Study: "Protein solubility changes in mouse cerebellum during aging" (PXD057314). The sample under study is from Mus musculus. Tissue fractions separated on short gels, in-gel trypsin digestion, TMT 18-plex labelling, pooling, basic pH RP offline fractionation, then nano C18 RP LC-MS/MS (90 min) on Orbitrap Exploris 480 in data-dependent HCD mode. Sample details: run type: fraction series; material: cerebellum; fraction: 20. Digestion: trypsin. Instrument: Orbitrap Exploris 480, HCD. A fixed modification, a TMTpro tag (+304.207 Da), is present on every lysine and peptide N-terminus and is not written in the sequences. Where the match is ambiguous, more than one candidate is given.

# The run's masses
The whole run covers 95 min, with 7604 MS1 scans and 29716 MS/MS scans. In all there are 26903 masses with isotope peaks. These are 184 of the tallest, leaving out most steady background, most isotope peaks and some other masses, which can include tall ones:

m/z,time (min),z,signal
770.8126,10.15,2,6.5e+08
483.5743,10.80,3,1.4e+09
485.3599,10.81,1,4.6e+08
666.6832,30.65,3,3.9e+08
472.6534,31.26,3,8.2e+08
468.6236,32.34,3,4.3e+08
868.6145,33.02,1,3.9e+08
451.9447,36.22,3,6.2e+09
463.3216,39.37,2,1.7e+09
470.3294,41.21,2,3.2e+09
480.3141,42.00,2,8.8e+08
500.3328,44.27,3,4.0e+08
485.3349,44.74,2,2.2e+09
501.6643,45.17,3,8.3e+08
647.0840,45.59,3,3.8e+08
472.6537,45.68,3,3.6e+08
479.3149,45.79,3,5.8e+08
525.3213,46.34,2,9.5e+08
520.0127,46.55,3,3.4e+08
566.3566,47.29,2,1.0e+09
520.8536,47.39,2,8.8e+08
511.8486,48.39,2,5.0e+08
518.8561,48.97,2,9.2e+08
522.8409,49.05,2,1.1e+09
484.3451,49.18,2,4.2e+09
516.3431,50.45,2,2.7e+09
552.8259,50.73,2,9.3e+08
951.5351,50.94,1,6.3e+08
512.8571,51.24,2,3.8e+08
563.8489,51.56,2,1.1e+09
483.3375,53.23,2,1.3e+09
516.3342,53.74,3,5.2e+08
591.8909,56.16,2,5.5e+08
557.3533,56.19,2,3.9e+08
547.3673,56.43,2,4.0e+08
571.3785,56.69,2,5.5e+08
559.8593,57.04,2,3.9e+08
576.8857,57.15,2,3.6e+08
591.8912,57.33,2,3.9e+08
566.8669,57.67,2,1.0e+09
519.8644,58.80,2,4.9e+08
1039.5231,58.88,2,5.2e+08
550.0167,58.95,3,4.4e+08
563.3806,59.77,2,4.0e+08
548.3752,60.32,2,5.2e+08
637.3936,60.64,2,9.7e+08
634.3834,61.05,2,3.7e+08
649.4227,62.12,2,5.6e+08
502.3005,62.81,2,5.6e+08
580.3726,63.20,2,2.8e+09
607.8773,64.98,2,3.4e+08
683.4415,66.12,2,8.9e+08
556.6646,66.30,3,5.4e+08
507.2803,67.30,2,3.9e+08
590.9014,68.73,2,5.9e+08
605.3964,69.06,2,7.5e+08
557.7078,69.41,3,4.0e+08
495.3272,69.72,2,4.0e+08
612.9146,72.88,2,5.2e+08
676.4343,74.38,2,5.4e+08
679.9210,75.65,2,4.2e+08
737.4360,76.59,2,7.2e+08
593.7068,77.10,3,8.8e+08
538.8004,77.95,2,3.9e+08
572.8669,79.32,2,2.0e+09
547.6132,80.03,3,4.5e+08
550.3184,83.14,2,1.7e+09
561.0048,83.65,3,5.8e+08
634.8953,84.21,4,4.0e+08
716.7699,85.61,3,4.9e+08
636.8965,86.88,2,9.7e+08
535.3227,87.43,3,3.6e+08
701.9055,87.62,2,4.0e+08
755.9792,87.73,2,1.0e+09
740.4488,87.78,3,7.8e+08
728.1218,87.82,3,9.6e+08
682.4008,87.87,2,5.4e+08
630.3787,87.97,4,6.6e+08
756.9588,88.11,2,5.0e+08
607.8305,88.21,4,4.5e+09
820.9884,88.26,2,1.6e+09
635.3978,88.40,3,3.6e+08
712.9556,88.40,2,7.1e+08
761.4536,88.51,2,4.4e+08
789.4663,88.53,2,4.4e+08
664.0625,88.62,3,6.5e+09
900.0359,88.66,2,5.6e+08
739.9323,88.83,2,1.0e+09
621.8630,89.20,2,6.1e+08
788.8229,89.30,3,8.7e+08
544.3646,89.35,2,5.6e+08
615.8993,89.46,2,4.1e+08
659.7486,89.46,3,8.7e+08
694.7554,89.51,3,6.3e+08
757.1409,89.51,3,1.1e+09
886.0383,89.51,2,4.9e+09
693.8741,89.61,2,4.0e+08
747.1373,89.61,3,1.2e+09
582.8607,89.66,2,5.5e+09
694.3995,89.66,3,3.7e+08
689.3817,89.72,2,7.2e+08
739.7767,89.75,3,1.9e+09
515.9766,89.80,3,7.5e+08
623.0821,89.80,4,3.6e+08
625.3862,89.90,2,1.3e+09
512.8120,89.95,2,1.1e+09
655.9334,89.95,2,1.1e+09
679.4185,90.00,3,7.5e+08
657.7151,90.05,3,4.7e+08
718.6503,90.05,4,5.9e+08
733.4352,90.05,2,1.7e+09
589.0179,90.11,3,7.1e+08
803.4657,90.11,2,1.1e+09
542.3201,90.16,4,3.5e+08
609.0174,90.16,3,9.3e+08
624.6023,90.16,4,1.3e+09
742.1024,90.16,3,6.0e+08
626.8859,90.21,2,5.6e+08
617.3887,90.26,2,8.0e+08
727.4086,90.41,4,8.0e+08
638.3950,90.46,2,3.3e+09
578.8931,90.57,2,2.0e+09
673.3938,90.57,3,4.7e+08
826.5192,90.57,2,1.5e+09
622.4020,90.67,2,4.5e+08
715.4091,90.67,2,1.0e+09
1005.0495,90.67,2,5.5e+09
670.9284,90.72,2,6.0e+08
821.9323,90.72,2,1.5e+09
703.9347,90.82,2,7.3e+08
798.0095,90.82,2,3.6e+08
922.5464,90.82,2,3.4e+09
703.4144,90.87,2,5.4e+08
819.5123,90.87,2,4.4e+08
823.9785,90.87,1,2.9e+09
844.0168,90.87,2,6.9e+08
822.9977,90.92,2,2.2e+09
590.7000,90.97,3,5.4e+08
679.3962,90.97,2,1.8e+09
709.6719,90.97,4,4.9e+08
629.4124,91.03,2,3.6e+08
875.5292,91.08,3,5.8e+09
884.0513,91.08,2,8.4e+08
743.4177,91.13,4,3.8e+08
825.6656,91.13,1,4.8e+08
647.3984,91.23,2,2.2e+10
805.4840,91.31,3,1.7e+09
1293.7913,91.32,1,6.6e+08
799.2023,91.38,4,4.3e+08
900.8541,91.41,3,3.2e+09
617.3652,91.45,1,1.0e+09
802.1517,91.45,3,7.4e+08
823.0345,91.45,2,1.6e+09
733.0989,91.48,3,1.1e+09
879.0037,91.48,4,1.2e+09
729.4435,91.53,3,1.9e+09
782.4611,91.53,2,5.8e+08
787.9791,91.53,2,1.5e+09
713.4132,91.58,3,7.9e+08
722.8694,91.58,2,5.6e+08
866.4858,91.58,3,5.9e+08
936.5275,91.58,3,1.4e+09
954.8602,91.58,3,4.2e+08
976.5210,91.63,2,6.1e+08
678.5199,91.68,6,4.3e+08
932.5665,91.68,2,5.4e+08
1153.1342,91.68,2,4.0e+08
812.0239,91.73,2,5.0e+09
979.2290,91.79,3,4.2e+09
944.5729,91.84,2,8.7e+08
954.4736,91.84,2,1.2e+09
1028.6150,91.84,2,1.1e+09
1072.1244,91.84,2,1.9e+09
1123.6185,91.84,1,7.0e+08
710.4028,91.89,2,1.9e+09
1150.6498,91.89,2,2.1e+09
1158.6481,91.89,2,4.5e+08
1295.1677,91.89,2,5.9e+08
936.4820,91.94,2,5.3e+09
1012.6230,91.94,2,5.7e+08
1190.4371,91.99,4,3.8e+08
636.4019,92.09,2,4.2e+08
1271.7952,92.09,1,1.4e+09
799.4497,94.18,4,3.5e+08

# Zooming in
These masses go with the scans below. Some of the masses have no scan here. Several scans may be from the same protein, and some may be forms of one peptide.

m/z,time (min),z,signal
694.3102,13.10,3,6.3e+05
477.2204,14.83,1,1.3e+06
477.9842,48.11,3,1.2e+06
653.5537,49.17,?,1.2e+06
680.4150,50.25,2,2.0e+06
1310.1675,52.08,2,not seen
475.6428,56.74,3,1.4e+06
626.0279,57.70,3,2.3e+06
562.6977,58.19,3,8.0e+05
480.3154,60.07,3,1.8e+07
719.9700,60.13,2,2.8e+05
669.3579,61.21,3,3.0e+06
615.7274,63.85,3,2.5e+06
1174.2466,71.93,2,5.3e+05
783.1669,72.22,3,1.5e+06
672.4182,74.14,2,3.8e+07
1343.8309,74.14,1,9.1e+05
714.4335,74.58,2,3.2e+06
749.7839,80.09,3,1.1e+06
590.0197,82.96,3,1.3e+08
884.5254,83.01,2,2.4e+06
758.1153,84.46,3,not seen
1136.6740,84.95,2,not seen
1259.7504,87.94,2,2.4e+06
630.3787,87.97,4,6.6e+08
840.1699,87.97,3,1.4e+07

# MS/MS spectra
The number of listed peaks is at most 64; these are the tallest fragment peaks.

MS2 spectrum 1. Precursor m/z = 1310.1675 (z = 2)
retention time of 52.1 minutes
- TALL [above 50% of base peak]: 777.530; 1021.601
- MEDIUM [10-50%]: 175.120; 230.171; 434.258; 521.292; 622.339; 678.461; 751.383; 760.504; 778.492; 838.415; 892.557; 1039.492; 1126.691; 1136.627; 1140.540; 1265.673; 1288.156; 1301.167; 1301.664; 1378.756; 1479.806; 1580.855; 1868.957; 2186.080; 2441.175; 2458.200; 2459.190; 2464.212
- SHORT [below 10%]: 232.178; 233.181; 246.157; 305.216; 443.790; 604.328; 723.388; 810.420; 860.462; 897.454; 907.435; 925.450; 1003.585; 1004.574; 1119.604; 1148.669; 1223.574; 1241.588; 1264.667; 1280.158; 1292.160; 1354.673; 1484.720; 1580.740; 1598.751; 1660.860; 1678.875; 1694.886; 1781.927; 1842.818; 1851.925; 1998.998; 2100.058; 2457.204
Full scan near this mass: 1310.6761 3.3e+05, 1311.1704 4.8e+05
Explained peaks: {"y4": 777.530, "y6": 1021.601, "precursor-NH3++": 1301.664, "b1": 434.258, "b4": 751.383, "y7": 1136.627, "precursor-H2O++": 1301.167, "y8": 1265.673, "y1": 175.120, "y10": 1479.806, "y14": 1868.957, "y5": 892.557, "b7": 1039.492, "y9": 1378.756, "y3": 678.461, "b2": 521.292, "b5": 838.415, "y11": 1580.855, "y4-NH3": 760.504, "y17": 2186.080, "b8": 1140.540, "b3": 622.339, "b6": 925.450, "b14": 1842.818, "y7-NH3": 1119.604, "y13": 1781.927, "y2": 246.157, "b12": 1598.751, "b9-H2O": 1223.574, "tag ion": 305.216, "b10": 1354.673, "a4": 723.388, "y6-NH3": 1004.574, "b9": 1241.588, "y12": 1694.886, "a5": 810.420, "a6": 897.454, "y14-NH3": 1851.925, "b3-H2O": 604.328, "y6-H2O": 1003.585, "b12-H2O": 1580.740, "b6-H2O": 907.435}
Likeliest peptide: ESTESSNTTIEDEDVKAR (confidence 0.99)
From: Calcium/calmodulin-dependent protein kinase type II subunit delta (Camk2d, Q6PHZ2)

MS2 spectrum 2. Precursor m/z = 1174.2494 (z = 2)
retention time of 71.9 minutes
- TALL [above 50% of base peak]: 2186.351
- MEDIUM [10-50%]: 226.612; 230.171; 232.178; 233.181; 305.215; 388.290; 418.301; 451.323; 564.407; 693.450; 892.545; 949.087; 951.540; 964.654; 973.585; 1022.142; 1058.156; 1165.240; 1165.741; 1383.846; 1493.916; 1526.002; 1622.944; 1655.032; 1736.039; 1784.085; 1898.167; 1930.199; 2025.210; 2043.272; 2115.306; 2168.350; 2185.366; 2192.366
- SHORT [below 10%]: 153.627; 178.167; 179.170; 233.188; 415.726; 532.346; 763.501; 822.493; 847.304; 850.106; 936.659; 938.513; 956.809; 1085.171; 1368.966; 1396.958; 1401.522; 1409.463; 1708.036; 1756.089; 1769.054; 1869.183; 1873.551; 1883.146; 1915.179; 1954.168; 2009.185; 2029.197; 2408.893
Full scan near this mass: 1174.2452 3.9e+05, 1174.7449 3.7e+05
Explained peaks: {"precursor-NH3++": 1165.741, "tag ion": 305.215, "y1": 451.323, "b7++": 892.545, "b6": 1655.032, "b1": 418.301, "b7": 1784.085, "y2": 564.407, "y6": 1383.846, "b3": 964.654, "precursor-H2O++": 1165.240, "y3": 693.450, "b5": 1526.002, "b8++": 949.087, "y8": 1930.199, "y5": 951.540, "a3": 936.659, "b5++": 763.501, "y4": 822.493, "b4": 1396.958, "a4": 1368.966, "b2": 532.346, "a7": 1756.089}
Likeliest peptide: LNKKEEELK (confidence 0.99)
From: Gap junction alpha-1 protein (Gja1, P23242)

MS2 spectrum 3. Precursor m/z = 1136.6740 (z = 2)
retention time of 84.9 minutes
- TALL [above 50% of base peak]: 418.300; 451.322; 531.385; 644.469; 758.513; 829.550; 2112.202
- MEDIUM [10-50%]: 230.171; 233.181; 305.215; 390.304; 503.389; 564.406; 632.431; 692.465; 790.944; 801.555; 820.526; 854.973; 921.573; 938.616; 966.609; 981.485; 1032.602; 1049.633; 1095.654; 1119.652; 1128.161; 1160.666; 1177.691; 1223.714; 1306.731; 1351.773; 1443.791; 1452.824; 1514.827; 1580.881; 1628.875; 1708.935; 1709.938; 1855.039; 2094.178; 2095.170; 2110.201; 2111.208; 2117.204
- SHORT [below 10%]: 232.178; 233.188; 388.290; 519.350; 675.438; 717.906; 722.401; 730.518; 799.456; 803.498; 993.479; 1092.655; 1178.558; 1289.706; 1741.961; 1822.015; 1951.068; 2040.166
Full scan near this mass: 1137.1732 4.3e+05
Explained peaks: {"b2": 531.385, "b1": 418.300, "y1": 451.322, "b3": 644.469, "b5": 829.550, "b4": 758.513, "b7": 1095.654, "y2": 564.406, "b8": 1223.714, "b6": 966.609, "a1": 390.304, "y5": 921.573, "y3": 692.465, "tag ion": 305.215, "y11": 1628.875, "y8": 1306.731, "b9": 1351.773, "y9": 1443.791, "y4": 820.526, "y6": 1049.633, "y10": 1514.827, "precursor-NH3++": 1128.161, "b11": 1580.881, "y7": 1177.691, "a6": 938.616, "b12 isotope": 1709.938, "b12++": 854.973, "y6-NH3": 1032.602, "b12": 1708.935, "b11++": 790.944, "y7-NH3": 1160.666, "y13": 1855.039, "b10": 1452.824, "a2": 503.389, "a5": 801.555, "a4": 730.518, "b13": 1822.015, "y4-NH3": 803.498, "b10-H2O++": 717.906, "y9++": 722.401, "y12": 1741.961, "y3-NH3": 675.438, "y8-NH3": 1289.706}
Likeliest peptide: LLINAHEQQTQQLK (confidence 0.99)
From: 1-phosphatidylinositol 4,5-bisphosphate phosphodiesterase (Plcb4, Q91UZ1)

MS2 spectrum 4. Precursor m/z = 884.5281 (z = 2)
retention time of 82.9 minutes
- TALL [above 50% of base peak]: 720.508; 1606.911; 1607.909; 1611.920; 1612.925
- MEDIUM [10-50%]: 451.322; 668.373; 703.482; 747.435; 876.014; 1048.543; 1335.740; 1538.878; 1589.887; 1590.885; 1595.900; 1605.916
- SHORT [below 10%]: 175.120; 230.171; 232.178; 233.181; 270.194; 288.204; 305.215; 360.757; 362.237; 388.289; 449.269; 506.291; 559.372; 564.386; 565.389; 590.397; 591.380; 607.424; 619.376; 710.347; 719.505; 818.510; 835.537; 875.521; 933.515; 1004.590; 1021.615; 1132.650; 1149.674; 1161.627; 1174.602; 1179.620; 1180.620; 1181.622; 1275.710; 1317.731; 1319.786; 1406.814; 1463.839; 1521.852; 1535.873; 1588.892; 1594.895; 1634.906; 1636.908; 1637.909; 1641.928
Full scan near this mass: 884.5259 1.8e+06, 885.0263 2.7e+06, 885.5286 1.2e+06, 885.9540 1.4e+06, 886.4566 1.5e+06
Explained peaks: {"y3": 720.508, "b7": 1048.543, "precursor-NH3++": 876.014, "y1": 451.322, "b5": 747.435, "y3-NH3": 703.482, "b4": 619.376, "a4": 591.380, "b3": 506.291, "tag ion": 305.215, "y6": 1149.674, "b1": 362.237, "y4-NH3": 818.510, "y9": 1406.814, "y5": 1021.615, "y4": 835.537, "b2": 449.269, "y8": 1319.786, "y5-NH3": 1004.590, "y2": 607.424, "b9": 1317.731, "b6": 933.515, "precursor-H2O++": 875.521, "b8": 1161.627, "y2-NH3": 590.397, "y6-NH3": 1132.650}
Likeliest peptide: GSGIQWDLRK (confidence 0.99)
From: NADH dehydrogenase [ubiquinone] iron-sulfur protein 2, mitochondrial (Ndufs2, Q91WD5)

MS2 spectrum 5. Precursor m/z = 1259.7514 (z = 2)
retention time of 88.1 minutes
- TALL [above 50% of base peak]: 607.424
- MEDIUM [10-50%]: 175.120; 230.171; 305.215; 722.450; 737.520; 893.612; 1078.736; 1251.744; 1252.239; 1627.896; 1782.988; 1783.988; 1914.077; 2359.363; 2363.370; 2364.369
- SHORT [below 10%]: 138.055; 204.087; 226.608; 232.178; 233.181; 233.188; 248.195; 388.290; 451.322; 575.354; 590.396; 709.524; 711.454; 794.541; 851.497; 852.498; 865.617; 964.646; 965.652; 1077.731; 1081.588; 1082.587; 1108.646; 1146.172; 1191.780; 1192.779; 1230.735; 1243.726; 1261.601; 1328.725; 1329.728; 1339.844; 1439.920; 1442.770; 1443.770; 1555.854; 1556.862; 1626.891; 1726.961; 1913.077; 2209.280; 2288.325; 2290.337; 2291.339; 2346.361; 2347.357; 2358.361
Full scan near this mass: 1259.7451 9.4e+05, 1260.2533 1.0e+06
Explained peaks: {"y2": 607.424, "b1": 737.520, "tag ion": 305.215, "b3": 893.612, "y1": 175.120, "y3": 722.450, "y2-NH3": 590.396, "b2": 794.541, "b4 isotope": 965.652, "y6 isotope": 1082.587, "b4": 964.646, "b5": 1077.731, "a3": 865.617, "y6": 1081.588, "y4": 851.497, "a1": 709.524, "b6": 1191.780}
Likeliest peptide: KGVAINFVTEEDKR (confidence 0.99)
From: Eukaryotic initiation factor 4A-II (Eif4a2, P10630)

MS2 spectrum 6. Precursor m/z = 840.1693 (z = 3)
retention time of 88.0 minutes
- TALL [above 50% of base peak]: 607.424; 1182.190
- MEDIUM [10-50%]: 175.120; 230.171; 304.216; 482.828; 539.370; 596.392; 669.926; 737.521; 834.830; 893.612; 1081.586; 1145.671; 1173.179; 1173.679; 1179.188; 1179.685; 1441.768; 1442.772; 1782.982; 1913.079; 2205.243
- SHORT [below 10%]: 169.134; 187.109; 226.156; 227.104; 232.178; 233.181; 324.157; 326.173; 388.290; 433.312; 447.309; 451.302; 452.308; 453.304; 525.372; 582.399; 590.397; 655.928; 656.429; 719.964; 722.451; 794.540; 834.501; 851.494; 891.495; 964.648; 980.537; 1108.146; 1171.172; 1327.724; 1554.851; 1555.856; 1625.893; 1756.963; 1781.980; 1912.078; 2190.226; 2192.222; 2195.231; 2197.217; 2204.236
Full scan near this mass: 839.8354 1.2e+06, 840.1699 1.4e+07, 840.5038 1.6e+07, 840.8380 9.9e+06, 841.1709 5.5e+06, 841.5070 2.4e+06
Same neutral mass as scan 5, in a different charge state and at about the same time. Shared peaks include that scan's b2, b3, b4, y1, y2, y3, y4 and y6.
Explained peaks: {"y2": 607.424, "y2++": 304.216, "b6++": 596.392, "b4++": 482.828, "y6": 1081.586, "y1": 175.120, "b1": 737.521, "y9 isotope": 1442.772, "b7++": 669.926, "y13 isotope": 1782.982, "y9": 1441.768, "b5++": 539.370, "b3": 893.612, "b12 isotope": 1913.079, "b3++": 447.309, "y8": 1327.724, "y4": 851.494, "y13": 1781.980, "y11": 1625.893, "b4": 964.648, "y5": 980.537, "b12": 1912.078, "y3": 722.451, "b2": 794.540, "y2-NH3": 590.397, "b10++": 834.501, "y13++": 891.495, "y10 isotope": 1555.856, "y10": 1554.851}
Likeliest peptide: KGVAINFVTEEDKR (confidence 0.99)
From: Eukaryotic initiation factor 4A-II (Eif4a2, P10630)

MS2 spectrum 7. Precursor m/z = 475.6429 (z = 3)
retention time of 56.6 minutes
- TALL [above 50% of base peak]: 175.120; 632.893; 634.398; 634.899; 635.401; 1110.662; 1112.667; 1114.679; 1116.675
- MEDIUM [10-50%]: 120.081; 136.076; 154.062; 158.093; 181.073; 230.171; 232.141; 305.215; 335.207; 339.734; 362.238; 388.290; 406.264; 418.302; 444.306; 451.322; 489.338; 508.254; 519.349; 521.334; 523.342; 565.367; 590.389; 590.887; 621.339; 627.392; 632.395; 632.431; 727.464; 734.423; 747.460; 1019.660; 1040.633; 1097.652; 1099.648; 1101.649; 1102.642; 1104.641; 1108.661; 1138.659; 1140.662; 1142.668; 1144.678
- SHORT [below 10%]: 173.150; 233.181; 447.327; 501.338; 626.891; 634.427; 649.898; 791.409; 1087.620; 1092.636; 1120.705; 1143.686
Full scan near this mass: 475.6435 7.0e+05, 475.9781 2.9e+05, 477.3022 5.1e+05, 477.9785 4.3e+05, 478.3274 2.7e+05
Explained peaks: {"y1": 175.120, "tag ion": 305.215, "b4": 747.460, "y3++": 339.734, "b2": 519.349, "b1": 406.264, "y1-NH3": 158.093, "b5++ isotope": 590.887, "y6": 1019.660, "b3": 632.431, "b5++": 590.389, "b2-H2O": 501.338}
Likeliest peptide: TLIDKAR (confidence 0.95)
From: Proteasome subunit alpha type-5 (Psma5, Q9Z2U1)

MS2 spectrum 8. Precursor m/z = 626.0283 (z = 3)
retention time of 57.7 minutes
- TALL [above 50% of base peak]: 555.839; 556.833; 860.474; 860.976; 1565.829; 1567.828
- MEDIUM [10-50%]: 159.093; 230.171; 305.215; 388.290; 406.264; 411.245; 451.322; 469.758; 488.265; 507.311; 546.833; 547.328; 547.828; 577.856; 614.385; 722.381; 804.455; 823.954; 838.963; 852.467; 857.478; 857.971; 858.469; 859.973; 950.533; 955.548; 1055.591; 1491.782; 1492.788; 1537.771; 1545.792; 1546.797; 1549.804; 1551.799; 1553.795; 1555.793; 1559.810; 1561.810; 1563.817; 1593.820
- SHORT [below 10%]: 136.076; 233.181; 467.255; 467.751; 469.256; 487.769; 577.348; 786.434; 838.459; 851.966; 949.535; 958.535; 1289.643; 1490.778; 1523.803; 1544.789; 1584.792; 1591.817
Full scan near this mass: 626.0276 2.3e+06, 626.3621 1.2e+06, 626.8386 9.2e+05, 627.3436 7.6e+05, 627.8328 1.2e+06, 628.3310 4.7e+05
Explained peaks: {"y1": 451.322, "y2": 614.385, "y6": 1055.591, "tag ion": 305.215, "b5-NH3": 804.455, "W immonium": 159.093, "b1": 406.264, "b5++": 411.245, "b2": 507.311, "y5": 958.535, "Y immonium": 136.076}
Likeliest peptide: TTTGRPTGWYK (confidence 0.90)
From: N-sulfoglucosamine sulfohydrolase (Sgsh, Q9JHK6)

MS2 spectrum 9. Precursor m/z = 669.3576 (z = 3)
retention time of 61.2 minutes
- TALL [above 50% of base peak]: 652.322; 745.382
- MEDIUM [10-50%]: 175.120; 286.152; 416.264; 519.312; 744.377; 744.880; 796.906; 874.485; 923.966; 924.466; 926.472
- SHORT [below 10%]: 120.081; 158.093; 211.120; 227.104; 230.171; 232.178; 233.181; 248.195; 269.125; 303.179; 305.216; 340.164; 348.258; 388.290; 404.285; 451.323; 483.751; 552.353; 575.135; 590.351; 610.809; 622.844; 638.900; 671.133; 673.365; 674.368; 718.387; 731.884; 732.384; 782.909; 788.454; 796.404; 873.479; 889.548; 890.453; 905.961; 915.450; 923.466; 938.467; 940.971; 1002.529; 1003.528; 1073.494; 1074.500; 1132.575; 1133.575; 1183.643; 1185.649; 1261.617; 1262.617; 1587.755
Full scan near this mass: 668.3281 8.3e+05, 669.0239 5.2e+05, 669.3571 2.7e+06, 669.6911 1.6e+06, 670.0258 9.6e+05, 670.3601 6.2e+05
Explained peaks: {"y1": 175.120, "b2": 519.312, "y2-NH3": 286.152, "y12++": 744.377, "y3": 416.264, "precursor++": 1003.528, "tag ion": 305.216, "y1-NH3": 158.093, "y2": 303.179, "b7": 1133.575, "b8++": 610.809, "y5": 673.365, "y8": 1002.529, "y7": 873.479, "b3": 590.351, "b1": 404.285}
Likeliest peptide: VDAREEESIQEIQR (confidence 0.99)
From: Isoform 2 of Zinc finger protein DPF3 (Dpf3, P58269-2) (or a close relative)

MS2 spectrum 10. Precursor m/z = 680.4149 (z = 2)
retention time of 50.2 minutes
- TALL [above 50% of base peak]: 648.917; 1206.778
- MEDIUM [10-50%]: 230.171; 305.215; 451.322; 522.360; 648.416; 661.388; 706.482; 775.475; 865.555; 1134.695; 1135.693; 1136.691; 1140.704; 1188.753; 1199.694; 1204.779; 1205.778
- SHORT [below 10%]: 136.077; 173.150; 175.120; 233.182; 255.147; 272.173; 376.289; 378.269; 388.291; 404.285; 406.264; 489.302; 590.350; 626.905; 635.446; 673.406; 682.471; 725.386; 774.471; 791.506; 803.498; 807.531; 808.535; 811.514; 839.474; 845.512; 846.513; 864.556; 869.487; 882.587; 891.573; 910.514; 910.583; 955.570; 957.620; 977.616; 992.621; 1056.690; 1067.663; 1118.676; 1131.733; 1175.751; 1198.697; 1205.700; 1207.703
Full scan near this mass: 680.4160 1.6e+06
Explained peaks: {"y1": 451.322, "y2": 522.360, "tag ion": 305.215, "precursor-CH4SO++": 648.416, "b4-CH4SO": 661.388, "y4": 706.482, "b1": 406.264, "y3": 635.446, "b5-CH4SO": 774.471, "b6-CH4SO": 845.512, "y5": 807.531, "b2-CH4SO": 489.302, "b4": 725.386, "a1": 378.269, "b3-CH4SO": 590.350}
Likeliest peptide: TM[Oxidation]TALAK (confidence 0.90)
From: cAMP-dependent protein kinase type I-beta regulatory subunit (Prkar1b, P12849)

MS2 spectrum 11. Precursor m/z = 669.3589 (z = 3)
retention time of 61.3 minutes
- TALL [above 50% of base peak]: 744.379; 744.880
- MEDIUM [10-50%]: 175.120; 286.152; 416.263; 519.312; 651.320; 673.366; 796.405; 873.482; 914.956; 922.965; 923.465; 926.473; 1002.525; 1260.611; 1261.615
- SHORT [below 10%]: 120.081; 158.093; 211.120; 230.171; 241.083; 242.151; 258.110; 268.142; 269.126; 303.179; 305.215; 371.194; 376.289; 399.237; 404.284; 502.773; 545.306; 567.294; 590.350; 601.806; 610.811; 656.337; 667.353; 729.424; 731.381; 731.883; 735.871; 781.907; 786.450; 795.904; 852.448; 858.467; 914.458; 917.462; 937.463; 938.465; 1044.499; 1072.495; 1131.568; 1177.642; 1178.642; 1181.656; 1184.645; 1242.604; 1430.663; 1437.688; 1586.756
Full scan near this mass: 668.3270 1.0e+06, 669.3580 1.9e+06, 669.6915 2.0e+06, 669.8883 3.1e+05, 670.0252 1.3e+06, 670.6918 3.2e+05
Same precursor as scan 9 and at about the same time. The peaks in common include that scan's b8++, y1, y2, y3, y5, y7, y8 and y12++.
Explained peaks: {"y12++ isotope": 744.880, "y12++": 744.379, "b2": 519.312, "y1": 175.120, "y7": 873.482, "y3": 416.263, "b11++ isotope": 796.405, "y8": 1002.525, "y10 isotope": 1261.615, "y5": 673.366, "y2-NH3": 286.152, "y10": 1260.611, "b11++": 795.904, "b10++ isotope": 731.883, "y9": 1131.568, "b8++": 610.811, "b1": 404.284, "b10++": 731.381, "y6": 786.450, "y2": 303.179, "b4-NH3": 729.424, "b9++": 667.353, "y4": 545.306, "y1-NH3": 158.093, "b5-NH3": 858.467, "int. IQ": 242.151, "y12-NH3++": 735.871, "tag ion": 305.215, "b3": 590.350, "int. QE": 258.110, "y5-NH3": 656.337, "b6++": 502.773, "b8-H2O++": 601.806, "y3-NH3": 399.237, "b12++": 852.448, "int. IQE": 371.194, "b7++": 567.294, "y10-H2O": 1242.604, "a1": 376.289}
Likeliest peptide: VDAREEESIQEIQR (confidence 0.99)
From: Isoform 2 of Zinc finger protein DPF3 (Dpf3, P58269-2) (or a close relative)

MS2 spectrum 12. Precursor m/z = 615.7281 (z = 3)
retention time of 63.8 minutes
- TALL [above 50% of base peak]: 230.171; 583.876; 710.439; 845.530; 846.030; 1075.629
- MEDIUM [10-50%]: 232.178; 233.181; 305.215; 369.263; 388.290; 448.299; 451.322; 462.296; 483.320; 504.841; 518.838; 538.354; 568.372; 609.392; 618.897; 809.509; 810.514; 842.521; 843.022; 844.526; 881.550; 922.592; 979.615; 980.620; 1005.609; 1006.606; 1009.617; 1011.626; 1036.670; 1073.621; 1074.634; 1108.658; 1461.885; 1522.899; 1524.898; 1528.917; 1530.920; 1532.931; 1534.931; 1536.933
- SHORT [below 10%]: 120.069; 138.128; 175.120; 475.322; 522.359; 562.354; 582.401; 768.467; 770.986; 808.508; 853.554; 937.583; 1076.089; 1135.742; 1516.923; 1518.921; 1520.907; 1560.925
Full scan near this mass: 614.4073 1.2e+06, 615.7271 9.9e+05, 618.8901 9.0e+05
Explained peaks: {"y4": 710.439, "b4++": 518.838, "b3++": 462.296, "y2": 538.354, "b5++": 568.372, "y1": 451.322, "y5": 809.509, "y3": 609.392, "tag ion": 305.215, "b6++": 618.897, "y8": 1108.658, "y6": 922.592, "b1++": 369.263, "b4": 1036.670, "b5": 1135.742}
Likeliest peptide: KGELVTASK (confidence 0.99)
From: a variant or close relative of Alpha-adducin (Add1, Q9QYC0)

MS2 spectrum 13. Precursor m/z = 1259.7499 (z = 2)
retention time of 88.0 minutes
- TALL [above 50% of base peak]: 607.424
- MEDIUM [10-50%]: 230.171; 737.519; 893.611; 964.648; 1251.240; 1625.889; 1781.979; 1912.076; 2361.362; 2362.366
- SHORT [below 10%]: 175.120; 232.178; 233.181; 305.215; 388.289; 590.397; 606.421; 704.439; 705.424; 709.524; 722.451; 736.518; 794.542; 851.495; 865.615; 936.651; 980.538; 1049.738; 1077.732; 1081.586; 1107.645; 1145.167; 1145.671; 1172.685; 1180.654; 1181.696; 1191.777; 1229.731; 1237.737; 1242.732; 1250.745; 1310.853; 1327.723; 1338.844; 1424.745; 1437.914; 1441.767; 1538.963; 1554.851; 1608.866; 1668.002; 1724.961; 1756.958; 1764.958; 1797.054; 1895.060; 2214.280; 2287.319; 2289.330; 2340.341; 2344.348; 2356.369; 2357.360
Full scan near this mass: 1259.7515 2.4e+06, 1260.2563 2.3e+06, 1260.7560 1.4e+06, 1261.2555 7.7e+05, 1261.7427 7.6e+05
The same neutral mass as scan 6, at another charge and at about the same time. Shared peaks include that scan's y4, y5, y6, y8, y9, y10, y11 and y13.
Explained peaks: {"y2": 607.424, "b1": 737.519, "y13": 1781.979, "precursor-NH3++": 1251.240, "b3": 893.611, "b4": 964.648, "y11": 1625.889, "b12": 1912.076, "y3": 722.451, "y9": 1441.767, "b5": 1077.732, "y1": 175.120, "y4": 851.495, "b2": 794.542, "y6": 1081.586, "a3": 865.615, "b6": 1191.777, "y2-NH3": 590.397, "y10": 1554.851, "tag ion": 305.215, "y8": 1327.723, "b7": 1338.844, "y7": 1180.654, "a1": 709.524, "precursor-H2O++": 1250.745, "b8": 1437.914, "y5": 980.538, "y12": 1724.961, "y9-NH3": 1424.745, "b10": 1668.002, "y3-NH3": 705.424, "y13-NH3": 1764.958, "a5": 1049.738, "b11": 1797.054, "a7": 1310.853, "b9": 1538.963, "a4": 936.651, "b13++": 1172.685, "y11-NH3": 1608.866, "y3-H2O": 704.439, "b12-NH3": 1895.060}
Likeliest peptide: KGVAINFVTEEDKR (confidence 0.99)
From: Eukaryotic initiation factor 4A-II (Eif4a2, P10630)

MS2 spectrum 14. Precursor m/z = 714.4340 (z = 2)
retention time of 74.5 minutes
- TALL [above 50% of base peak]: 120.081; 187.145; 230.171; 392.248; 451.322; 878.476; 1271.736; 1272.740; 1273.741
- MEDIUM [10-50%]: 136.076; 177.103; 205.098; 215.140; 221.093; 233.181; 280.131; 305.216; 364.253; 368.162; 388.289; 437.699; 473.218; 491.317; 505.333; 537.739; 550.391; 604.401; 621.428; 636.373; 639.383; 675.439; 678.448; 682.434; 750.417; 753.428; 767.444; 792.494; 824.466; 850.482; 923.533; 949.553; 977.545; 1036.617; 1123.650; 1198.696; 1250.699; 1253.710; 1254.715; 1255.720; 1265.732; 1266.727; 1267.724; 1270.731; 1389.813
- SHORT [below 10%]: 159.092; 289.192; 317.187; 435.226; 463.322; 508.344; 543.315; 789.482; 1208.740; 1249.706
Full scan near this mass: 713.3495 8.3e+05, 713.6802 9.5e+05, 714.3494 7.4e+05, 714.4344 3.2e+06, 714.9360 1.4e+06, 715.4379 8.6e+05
Explained peaks: {"y1": 451.322, "b1": 392.248, "b7": 977.545, "tag ion": 305.216, "b3": 604.401, "b4": 675.439, "b2": 491.317, "y7": 1036.617, "y4": 753.428, "y5": 824.466, "a1": 364.253, "y3": 639.383, "a7": 949.553, "b5": 789.482, "a2": 463.322}
Likeliest peptide: SVLANGMK (confidence 0.85) / something else (confidence 0.15)
From: Probable arginine--tRNA ligase, mitochondrial (Rars2, Q3U186)
Probably mixed in: SLMNQVK (2+), giving b2 505.333, y2 550.391, b3 636.373, y3 678.448, b4 750.417, y4 792.494, b5 878.476, y5 923.533

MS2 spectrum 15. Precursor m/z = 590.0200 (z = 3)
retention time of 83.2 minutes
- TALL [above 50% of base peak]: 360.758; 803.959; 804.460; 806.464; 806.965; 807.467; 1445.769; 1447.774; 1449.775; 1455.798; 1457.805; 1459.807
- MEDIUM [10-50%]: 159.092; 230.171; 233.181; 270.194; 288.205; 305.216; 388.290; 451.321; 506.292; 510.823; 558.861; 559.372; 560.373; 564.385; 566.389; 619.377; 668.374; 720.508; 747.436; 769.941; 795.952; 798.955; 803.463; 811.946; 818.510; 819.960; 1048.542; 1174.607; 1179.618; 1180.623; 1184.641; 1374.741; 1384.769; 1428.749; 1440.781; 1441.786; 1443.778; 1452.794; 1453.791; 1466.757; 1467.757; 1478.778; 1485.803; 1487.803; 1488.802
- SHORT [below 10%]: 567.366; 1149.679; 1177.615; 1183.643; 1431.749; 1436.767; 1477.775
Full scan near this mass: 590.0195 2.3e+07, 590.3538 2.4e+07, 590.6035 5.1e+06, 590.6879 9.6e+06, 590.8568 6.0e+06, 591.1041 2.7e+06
Same neutral mass as scan 4, at another charge and at about the same time. The peaks in common include scan 4's b3, b4, b5, b7, y1, y3 and y6.
Explained peaks: {"y3++": 360.758, "b7": 1048.542, "b3": 506.292, "b4": 619.377, "tag ion": 305.216, "b5": 747.436, "y1": 451.321, "W immonium": 159.092, "y3": 720.508, "y4-NH3": 818.510, "y6": 1149.679}
Likeliest peptide: GSGIQWDLRK (confidence 0.95)
From: NADH dehydrogenase [ubiquinone] iron-sulfur protein 2, mitochondrial (Ndufs2, Q91WD5)

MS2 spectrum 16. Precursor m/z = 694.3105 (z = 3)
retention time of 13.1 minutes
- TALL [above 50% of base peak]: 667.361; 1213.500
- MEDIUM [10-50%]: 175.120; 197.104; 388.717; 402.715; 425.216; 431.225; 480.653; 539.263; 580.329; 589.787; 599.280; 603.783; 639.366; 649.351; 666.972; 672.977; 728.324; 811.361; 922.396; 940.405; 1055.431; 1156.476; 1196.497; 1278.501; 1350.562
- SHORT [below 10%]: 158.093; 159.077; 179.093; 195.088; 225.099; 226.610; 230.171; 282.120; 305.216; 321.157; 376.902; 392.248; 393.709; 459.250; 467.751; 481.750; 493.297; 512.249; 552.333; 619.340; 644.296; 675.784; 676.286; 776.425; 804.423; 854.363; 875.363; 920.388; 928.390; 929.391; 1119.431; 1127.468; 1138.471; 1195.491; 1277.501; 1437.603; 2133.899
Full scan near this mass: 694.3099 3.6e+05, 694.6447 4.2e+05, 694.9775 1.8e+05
Explained peaks: {"b4": 667.361, "y11-CH4SO": 1213.500, "b8++": 539.263, "y1": 175.120, "b6++": 431.225, "y8-CH4SO": 940.405, "b3": 580.329, "b4-H2O": 649.351, "y9-CH4SO": 1055.431, "y7-CH4SO": 811.361, "y5": 599.280, "a4": 639.366, "y10-CH4SO": 1156.476, "y6": 728.324, "precursor-CH4SO+++": 672.977, "b9++": 603.783, "y12-CH4SO": 1350.562, "b5++": 402.715, "y11 isotope": 1278.501, "y3": 425.216, "int. SH-CO": 197.104, "y4": 512.249, "int. HG": 195.088, "b5-H2O++": 393.709, "int. SH": 225.099, "y11": 1277.501, "tag ion": 305.216, "b2": 493.297, "y2-NH3": 321.157, "y7": 875.363, "a5": 776.425, "a3": 552.333, "b1": 392.248, "y1-NH3": 158.093, "int. SHG": 282.120, "b5": 804.423, "y13-CH4SO": 1437.603, "y9": 1119.431, "b7++": 481.750, "int. GT": 159.077}
Likeliest peptide: STSSHGTDEM[Oxidation]ESSSYR (confidence 0.99)
From: PHD finger protein 6 (Phf6, Q9D4J7)

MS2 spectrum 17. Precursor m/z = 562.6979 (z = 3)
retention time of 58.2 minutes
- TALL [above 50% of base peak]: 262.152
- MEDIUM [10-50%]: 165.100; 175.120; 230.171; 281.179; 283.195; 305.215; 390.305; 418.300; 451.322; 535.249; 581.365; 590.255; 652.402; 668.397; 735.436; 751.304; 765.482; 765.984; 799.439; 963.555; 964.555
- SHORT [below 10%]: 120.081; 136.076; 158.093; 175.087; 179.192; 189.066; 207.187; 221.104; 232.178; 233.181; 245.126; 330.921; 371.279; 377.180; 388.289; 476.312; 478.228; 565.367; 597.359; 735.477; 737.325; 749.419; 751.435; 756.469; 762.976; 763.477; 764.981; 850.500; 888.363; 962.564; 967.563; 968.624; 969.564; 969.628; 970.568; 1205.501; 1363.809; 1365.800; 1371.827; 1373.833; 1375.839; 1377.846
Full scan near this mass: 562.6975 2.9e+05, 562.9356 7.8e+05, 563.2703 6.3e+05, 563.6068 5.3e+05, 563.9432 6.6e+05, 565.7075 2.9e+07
Explained peaks: {"tag ion": 305.215, "y1": 451.322, "y4": 735.477, "b3++": 476.312, "y2": 565.367, "y5": 850.500}
Likeliest peptide: KVDGLNK (confidence 0.80) / something else (confidence 0.20)
From: Filamin-A-interacting protein 1 (Filip1, Q9CS72), if the peptide is right

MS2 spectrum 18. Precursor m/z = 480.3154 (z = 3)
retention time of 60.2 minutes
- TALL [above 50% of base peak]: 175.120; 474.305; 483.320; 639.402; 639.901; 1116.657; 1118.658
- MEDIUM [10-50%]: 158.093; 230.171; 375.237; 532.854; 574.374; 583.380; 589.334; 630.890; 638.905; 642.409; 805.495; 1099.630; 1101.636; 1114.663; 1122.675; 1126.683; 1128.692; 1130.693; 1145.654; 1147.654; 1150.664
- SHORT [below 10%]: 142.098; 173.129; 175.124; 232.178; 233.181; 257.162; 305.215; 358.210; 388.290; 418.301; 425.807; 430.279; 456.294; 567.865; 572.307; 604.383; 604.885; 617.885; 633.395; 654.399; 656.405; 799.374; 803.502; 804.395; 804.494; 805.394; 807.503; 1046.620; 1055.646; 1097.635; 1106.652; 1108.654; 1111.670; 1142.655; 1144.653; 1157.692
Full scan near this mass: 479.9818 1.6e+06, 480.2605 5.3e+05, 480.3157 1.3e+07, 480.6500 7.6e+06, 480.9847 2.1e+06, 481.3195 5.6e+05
Explained peaks: {"y4": 474.305, "y1": 175.120, "b3++": 483.320, "b4++": 532.854, "y1-NH3": 158.093, "b5++": 583.380, "b5-H2O++": 574.374, "y3": 375.237, "y5": 589.334, "b1": 418.301, "tag ion": 305.215, "y2-NH3": 257.162, "y5-NH3": 572.307, "y3-NH3": 358.210, "b2++": 425.807, "y4-H2O": 456.294}
Likeliest peptide: LKDVTVR (confidence 0.95)
From: Myosin phosphatase Rho-interacting protein (Mprip, Q5SWZ5)

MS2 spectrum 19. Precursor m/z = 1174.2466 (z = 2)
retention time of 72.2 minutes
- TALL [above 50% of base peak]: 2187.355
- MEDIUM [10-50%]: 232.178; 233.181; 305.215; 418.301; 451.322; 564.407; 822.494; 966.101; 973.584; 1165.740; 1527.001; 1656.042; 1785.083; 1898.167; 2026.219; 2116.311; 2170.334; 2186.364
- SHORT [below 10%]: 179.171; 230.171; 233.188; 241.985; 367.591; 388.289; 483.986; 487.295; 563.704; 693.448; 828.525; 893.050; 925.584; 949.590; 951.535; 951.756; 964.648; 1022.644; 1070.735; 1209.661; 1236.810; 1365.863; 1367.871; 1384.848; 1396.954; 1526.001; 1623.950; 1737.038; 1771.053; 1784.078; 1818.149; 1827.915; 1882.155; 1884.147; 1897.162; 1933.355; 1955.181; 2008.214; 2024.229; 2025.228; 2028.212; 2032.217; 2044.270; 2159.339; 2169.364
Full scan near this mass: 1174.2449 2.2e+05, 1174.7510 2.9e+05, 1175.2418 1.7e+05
Same precursor as scan 2 and at about the same time. Shared peaks include scan 2's b4, b5, b7, y1, y2, y3, y4 and y5.
Explained peaks: {"y1": 451.322, "precursor-NH3++": 1165.740, "tag ion": 305.215, "b8 isotope": 1898.167, "b5 isotope": 1527.001, "y2": 564.407, "y4": 822.494, "b1": 418.301, "b5": 1526.001, "b3": 964.648, "y3": 693.448, "b8": 1897.162, "b4": 1396.954, "b7": 1784.078, "y5": 951.535}
Likeliest peptide: LNKKEEELK (confidence 0.99)
From: Gap junction alpha-1 protein (Gja1, P23242)

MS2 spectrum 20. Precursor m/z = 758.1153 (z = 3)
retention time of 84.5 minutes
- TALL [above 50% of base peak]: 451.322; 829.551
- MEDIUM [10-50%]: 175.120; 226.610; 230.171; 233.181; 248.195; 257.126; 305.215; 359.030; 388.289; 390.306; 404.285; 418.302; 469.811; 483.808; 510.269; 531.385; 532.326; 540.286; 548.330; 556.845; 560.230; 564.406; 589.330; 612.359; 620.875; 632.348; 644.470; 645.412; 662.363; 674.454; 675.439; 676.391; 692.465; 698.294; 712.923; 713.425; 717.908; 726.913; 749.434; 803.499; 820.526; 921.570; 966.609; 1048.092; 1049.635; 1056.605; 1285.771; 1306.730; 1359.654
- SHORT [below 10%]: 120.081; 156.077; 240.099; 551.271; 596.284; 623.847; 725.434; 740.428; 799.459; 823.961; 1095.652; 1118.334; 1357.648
Same neutral mass as scan 3, at another charge and at about the same time. Shared peaks include scan 3's b7, y1, y2, y3, y4, y5, y6 and y8.
Explained peaks: {"b5": 829.551, "y1": 451.322, "y2": 564.406, "y3": 692.465, "b2": 531.385, "b8++": 612.359, "b7++": 548.330, "b3": 644.470, "b6++": 483.808, "b1": 418.302, "b9++": 676.391, "y4-NH3": 803.499, "b10-H2O++": 717.908, "a1": 390.306, "y5": 921.570, "y6": 1049.635, "b6": 966.609, "y4": 820.526, "tag ion": 305.215, "y3-NH3": 675.439, "y8": 1306.730, "b10++": 726.913, "y3-H2O": 674.454, "int. QQ": 257.126, "b7": 1095.652}
Likeliest peptide: LLINAHEQQTQQLK (confidence 0.99)
From: 1-phosphatidylinositol 4,5-bisphosphate phosphodiesterase (Plcb4, Q91UZ1)

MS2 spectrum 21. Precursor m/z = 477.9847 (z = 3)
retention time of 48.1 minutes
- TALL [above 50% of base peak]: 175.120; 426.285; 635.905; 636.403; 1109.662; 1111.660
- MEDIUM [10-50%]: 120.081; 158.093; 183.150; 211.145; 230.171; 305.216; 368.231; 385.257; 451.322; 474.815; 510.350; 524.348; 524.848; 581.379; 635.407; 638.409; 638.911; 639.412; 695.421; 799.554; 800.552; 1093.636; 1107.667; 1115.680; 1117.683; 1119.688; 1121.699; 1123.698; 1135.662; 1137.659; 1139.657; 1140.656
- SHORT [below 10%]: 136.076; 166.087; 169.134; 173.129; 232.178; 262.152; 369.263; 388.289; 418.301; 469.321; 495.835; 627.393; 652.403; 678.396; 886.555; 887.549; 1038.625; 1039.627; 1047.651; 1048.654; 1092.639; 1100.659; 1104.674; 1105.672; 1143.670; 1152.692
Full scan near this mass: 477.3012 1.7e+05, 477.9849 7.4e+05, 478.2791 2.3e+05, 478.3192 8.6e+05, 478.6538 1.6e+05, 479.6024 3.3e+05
Explained peaks: {"y1": 175.120, "b2++": 426.285, "y3-NH3": 368.231, "y3": 385.257, "y5": 581.379, "tag ion": 305.216, "b4++ isotope": 524.848, "b4++": 524.348, "y6": 695.421, "y1-NH3": 158.093, "b3++": 474.815, "y6-NH3": 678.396, "b1++": 369.263}
Likeliest peptide: KNPVPLR (confidence 0.95)
From: PR domain zinc finger protein 2 (Prdm2, A2A7B5)

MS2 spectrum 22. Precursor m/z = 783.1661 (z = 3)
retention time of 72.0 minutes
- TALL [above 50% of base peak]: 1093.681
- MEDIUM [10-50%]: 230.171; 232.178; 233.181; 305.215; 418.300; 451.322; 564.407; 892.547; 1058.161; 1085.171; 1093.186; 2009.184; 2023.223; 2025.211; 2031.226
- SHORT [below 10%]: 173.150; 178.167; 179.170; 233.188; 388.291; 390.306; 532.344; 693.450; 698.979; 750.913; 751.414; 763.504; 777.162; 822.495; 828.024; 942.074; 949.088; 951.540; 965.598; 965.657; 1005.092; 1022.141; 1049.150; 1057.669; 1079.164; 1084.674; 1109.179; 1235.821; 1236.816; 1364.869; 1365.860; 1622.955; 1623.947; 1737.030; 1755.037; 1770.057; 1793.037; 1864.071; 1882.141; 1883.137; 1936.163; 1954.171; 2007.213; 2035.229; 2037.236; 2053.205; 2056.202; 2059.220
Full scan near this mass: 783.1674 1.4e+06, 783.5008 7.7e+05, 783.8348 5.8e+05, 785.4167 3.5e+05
Same neutral mass as scan 19, at another charge and at about the same time. The peaks in common include scan 19's b1, y1, y2, y3, y4 and y5.
Explained peaks: {"y1": 451.322, "b7++": 892.547, "tag ion": 305.215, "b1": 418.300, "y2": 564.407, "y3": 693.450, "y4": 822.495, "b6++": 828.024, "y5": 951.540, "y8++": 965.598, "b2": 532.344, "a1": 390.306, "precursor-H2O+++": 777.162, "b8++": 949.088, "b5++": 763.504, "b4++": 698.979}
Likeliest peptide: LNKKEEELK (confidence 0.99)
From: Gap junction alpha-1 protein (Gja1, P23242)

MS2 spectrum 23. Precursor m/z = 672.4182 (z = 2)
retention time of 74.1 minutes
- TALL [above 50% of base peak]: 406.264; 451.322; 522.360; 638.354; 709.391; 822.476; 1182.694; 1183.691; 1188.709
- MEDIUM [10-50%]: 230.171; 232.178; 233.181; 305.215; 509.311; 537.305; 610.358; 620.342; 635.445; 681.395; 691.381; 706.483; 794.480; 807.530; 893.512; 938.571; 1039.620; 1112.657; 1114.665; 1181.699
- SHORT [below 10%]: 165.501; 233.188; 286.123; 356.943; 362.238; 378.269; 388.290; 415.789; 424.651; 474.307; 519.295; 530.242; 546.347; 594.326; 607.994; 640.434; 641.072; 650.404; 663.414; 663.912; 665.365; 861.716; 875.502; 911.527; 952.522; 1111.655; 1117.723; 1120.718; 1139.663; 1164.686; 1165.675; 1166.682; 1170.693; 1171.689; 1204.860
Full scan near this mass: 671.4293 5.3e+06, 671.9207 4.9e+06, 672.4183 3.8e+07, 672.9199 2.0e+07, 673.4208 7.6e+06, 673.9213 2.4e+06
Relative to scan 10, this peptide measures about 15.99 Da lighter. Shared peaks include scan 10's b1, y1, y2, y3, y4 and y5. Moved by the same mass: scan 10's b4 to 709.391.
Explained peaks: {"b4": 709.391, "b5": 822.476, "y2": 522.360, "y1": 451.322, "b1": 406.264, "b3": 638.354, "b6": 893.512, "b2": 537.305, "y3": 635.445, "y4": 706.483, "tag ion": 305.215, "y5": 807.530, "y6": 938.571, "a5": 794.480, "a4": 681.395, "b4-H2O": 691.381, "b3-H2O": 620.342, "a3": 610.358, "a2": 509.311, "a1": 378.269, "precursor-H2O++ isotope": 663.912, "b2-H2O": 519.295, "precursor-H2O++": 663.414, "b6-H2O": 875.502}
Likeliest peptide: TMTALAK (confidence 0.99)
From: cAMP-dependent protein kinase type I-beta regulatory subunit (Prkar1b, P12849)

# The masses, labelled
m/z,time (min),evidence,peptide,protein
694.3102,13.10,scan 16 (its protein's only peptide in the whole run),STSSHGTDEM[Oxidation]ESSSYR,Phf6 (rests on one peptide)
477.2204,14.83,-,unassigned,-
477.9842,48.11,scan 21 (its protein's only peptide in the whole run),KNPVPLR,Prdm2 (rests on one peptide)
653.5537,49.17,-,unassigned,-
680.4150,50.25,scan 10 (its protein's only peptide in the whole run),TM[Oxidation]TALAK,Prkar1b (rests on one peptide)
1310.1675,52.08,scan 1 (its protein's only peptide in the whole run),ESTESSNTTIEDEDVKAR,Camk2d (rests on one peptide)
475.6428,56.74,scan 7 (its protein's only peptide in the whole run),TLIDKAR,Psma5 (rests on one peptide)
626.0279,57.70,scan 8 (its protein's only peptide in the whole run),TTTGRPTGWYK,Sgsh (rests on one peptide)
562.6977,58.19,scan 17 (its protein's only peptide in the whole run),KVDGLNK (uncertain),"Filip1, if the peptide is right (rests on one peptide)"
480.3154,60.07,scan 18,LKDVTVR,Mprip
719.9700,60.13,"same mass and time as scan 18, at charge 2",LKDVTVR,Mprip
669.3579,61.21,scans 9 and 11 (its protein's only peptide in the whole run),VDAREEESIQEIQR,Dpf3 (or a close relative) (rests on one peptide)
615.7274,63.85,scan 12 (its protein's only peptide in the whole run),KGELVTASK,a variant or close relative of Add1 (rests on one peptide)
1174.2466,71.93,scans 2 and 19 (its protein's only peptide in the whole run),LNKKEEELK,Gja1 (rests on one peptide)
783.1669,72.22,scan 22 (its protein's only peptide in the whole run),LNKKEEELK,Gja1 (rests on one peptide)
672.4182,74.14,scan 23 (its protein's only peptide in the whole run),TMTALAK,Prkar1b (rests on one peptide)
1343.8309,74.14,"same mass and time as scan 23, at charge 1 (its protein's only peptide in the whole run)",TMTALAK,Prkar1b (rests on one peptide)
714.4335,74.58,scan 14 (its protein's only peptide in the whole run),SVLANGMK,Rars2 (rests on one peptide)
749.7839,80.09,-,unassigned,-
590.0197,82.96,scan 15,GSGIQWDLRK,Ndufs2
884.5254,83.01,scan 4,GSGIQWDLRK,Ndufs2
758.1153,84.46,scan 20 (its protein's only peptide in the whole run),LLINAHEQQTQQLK,Plcb4 (rests on one peptide)
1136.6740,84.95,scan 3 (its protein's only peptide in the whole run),LLINAHEQQTQQLK,Plcb4 (rests on one peptide)
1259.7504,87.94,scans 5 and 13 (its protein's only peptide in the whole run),KGVAINFVTEEDKR,Eif4a2 (rests on one peptide)
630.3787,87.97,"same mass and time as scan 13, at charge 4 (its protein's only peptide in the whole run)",KGVAINFVTEEDKR,Eif4a2 (rests on one peptide)
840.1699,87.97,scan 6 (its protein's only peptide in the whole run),KGVAINFVTEEDKR,Eif4a2 (rests on one peptide)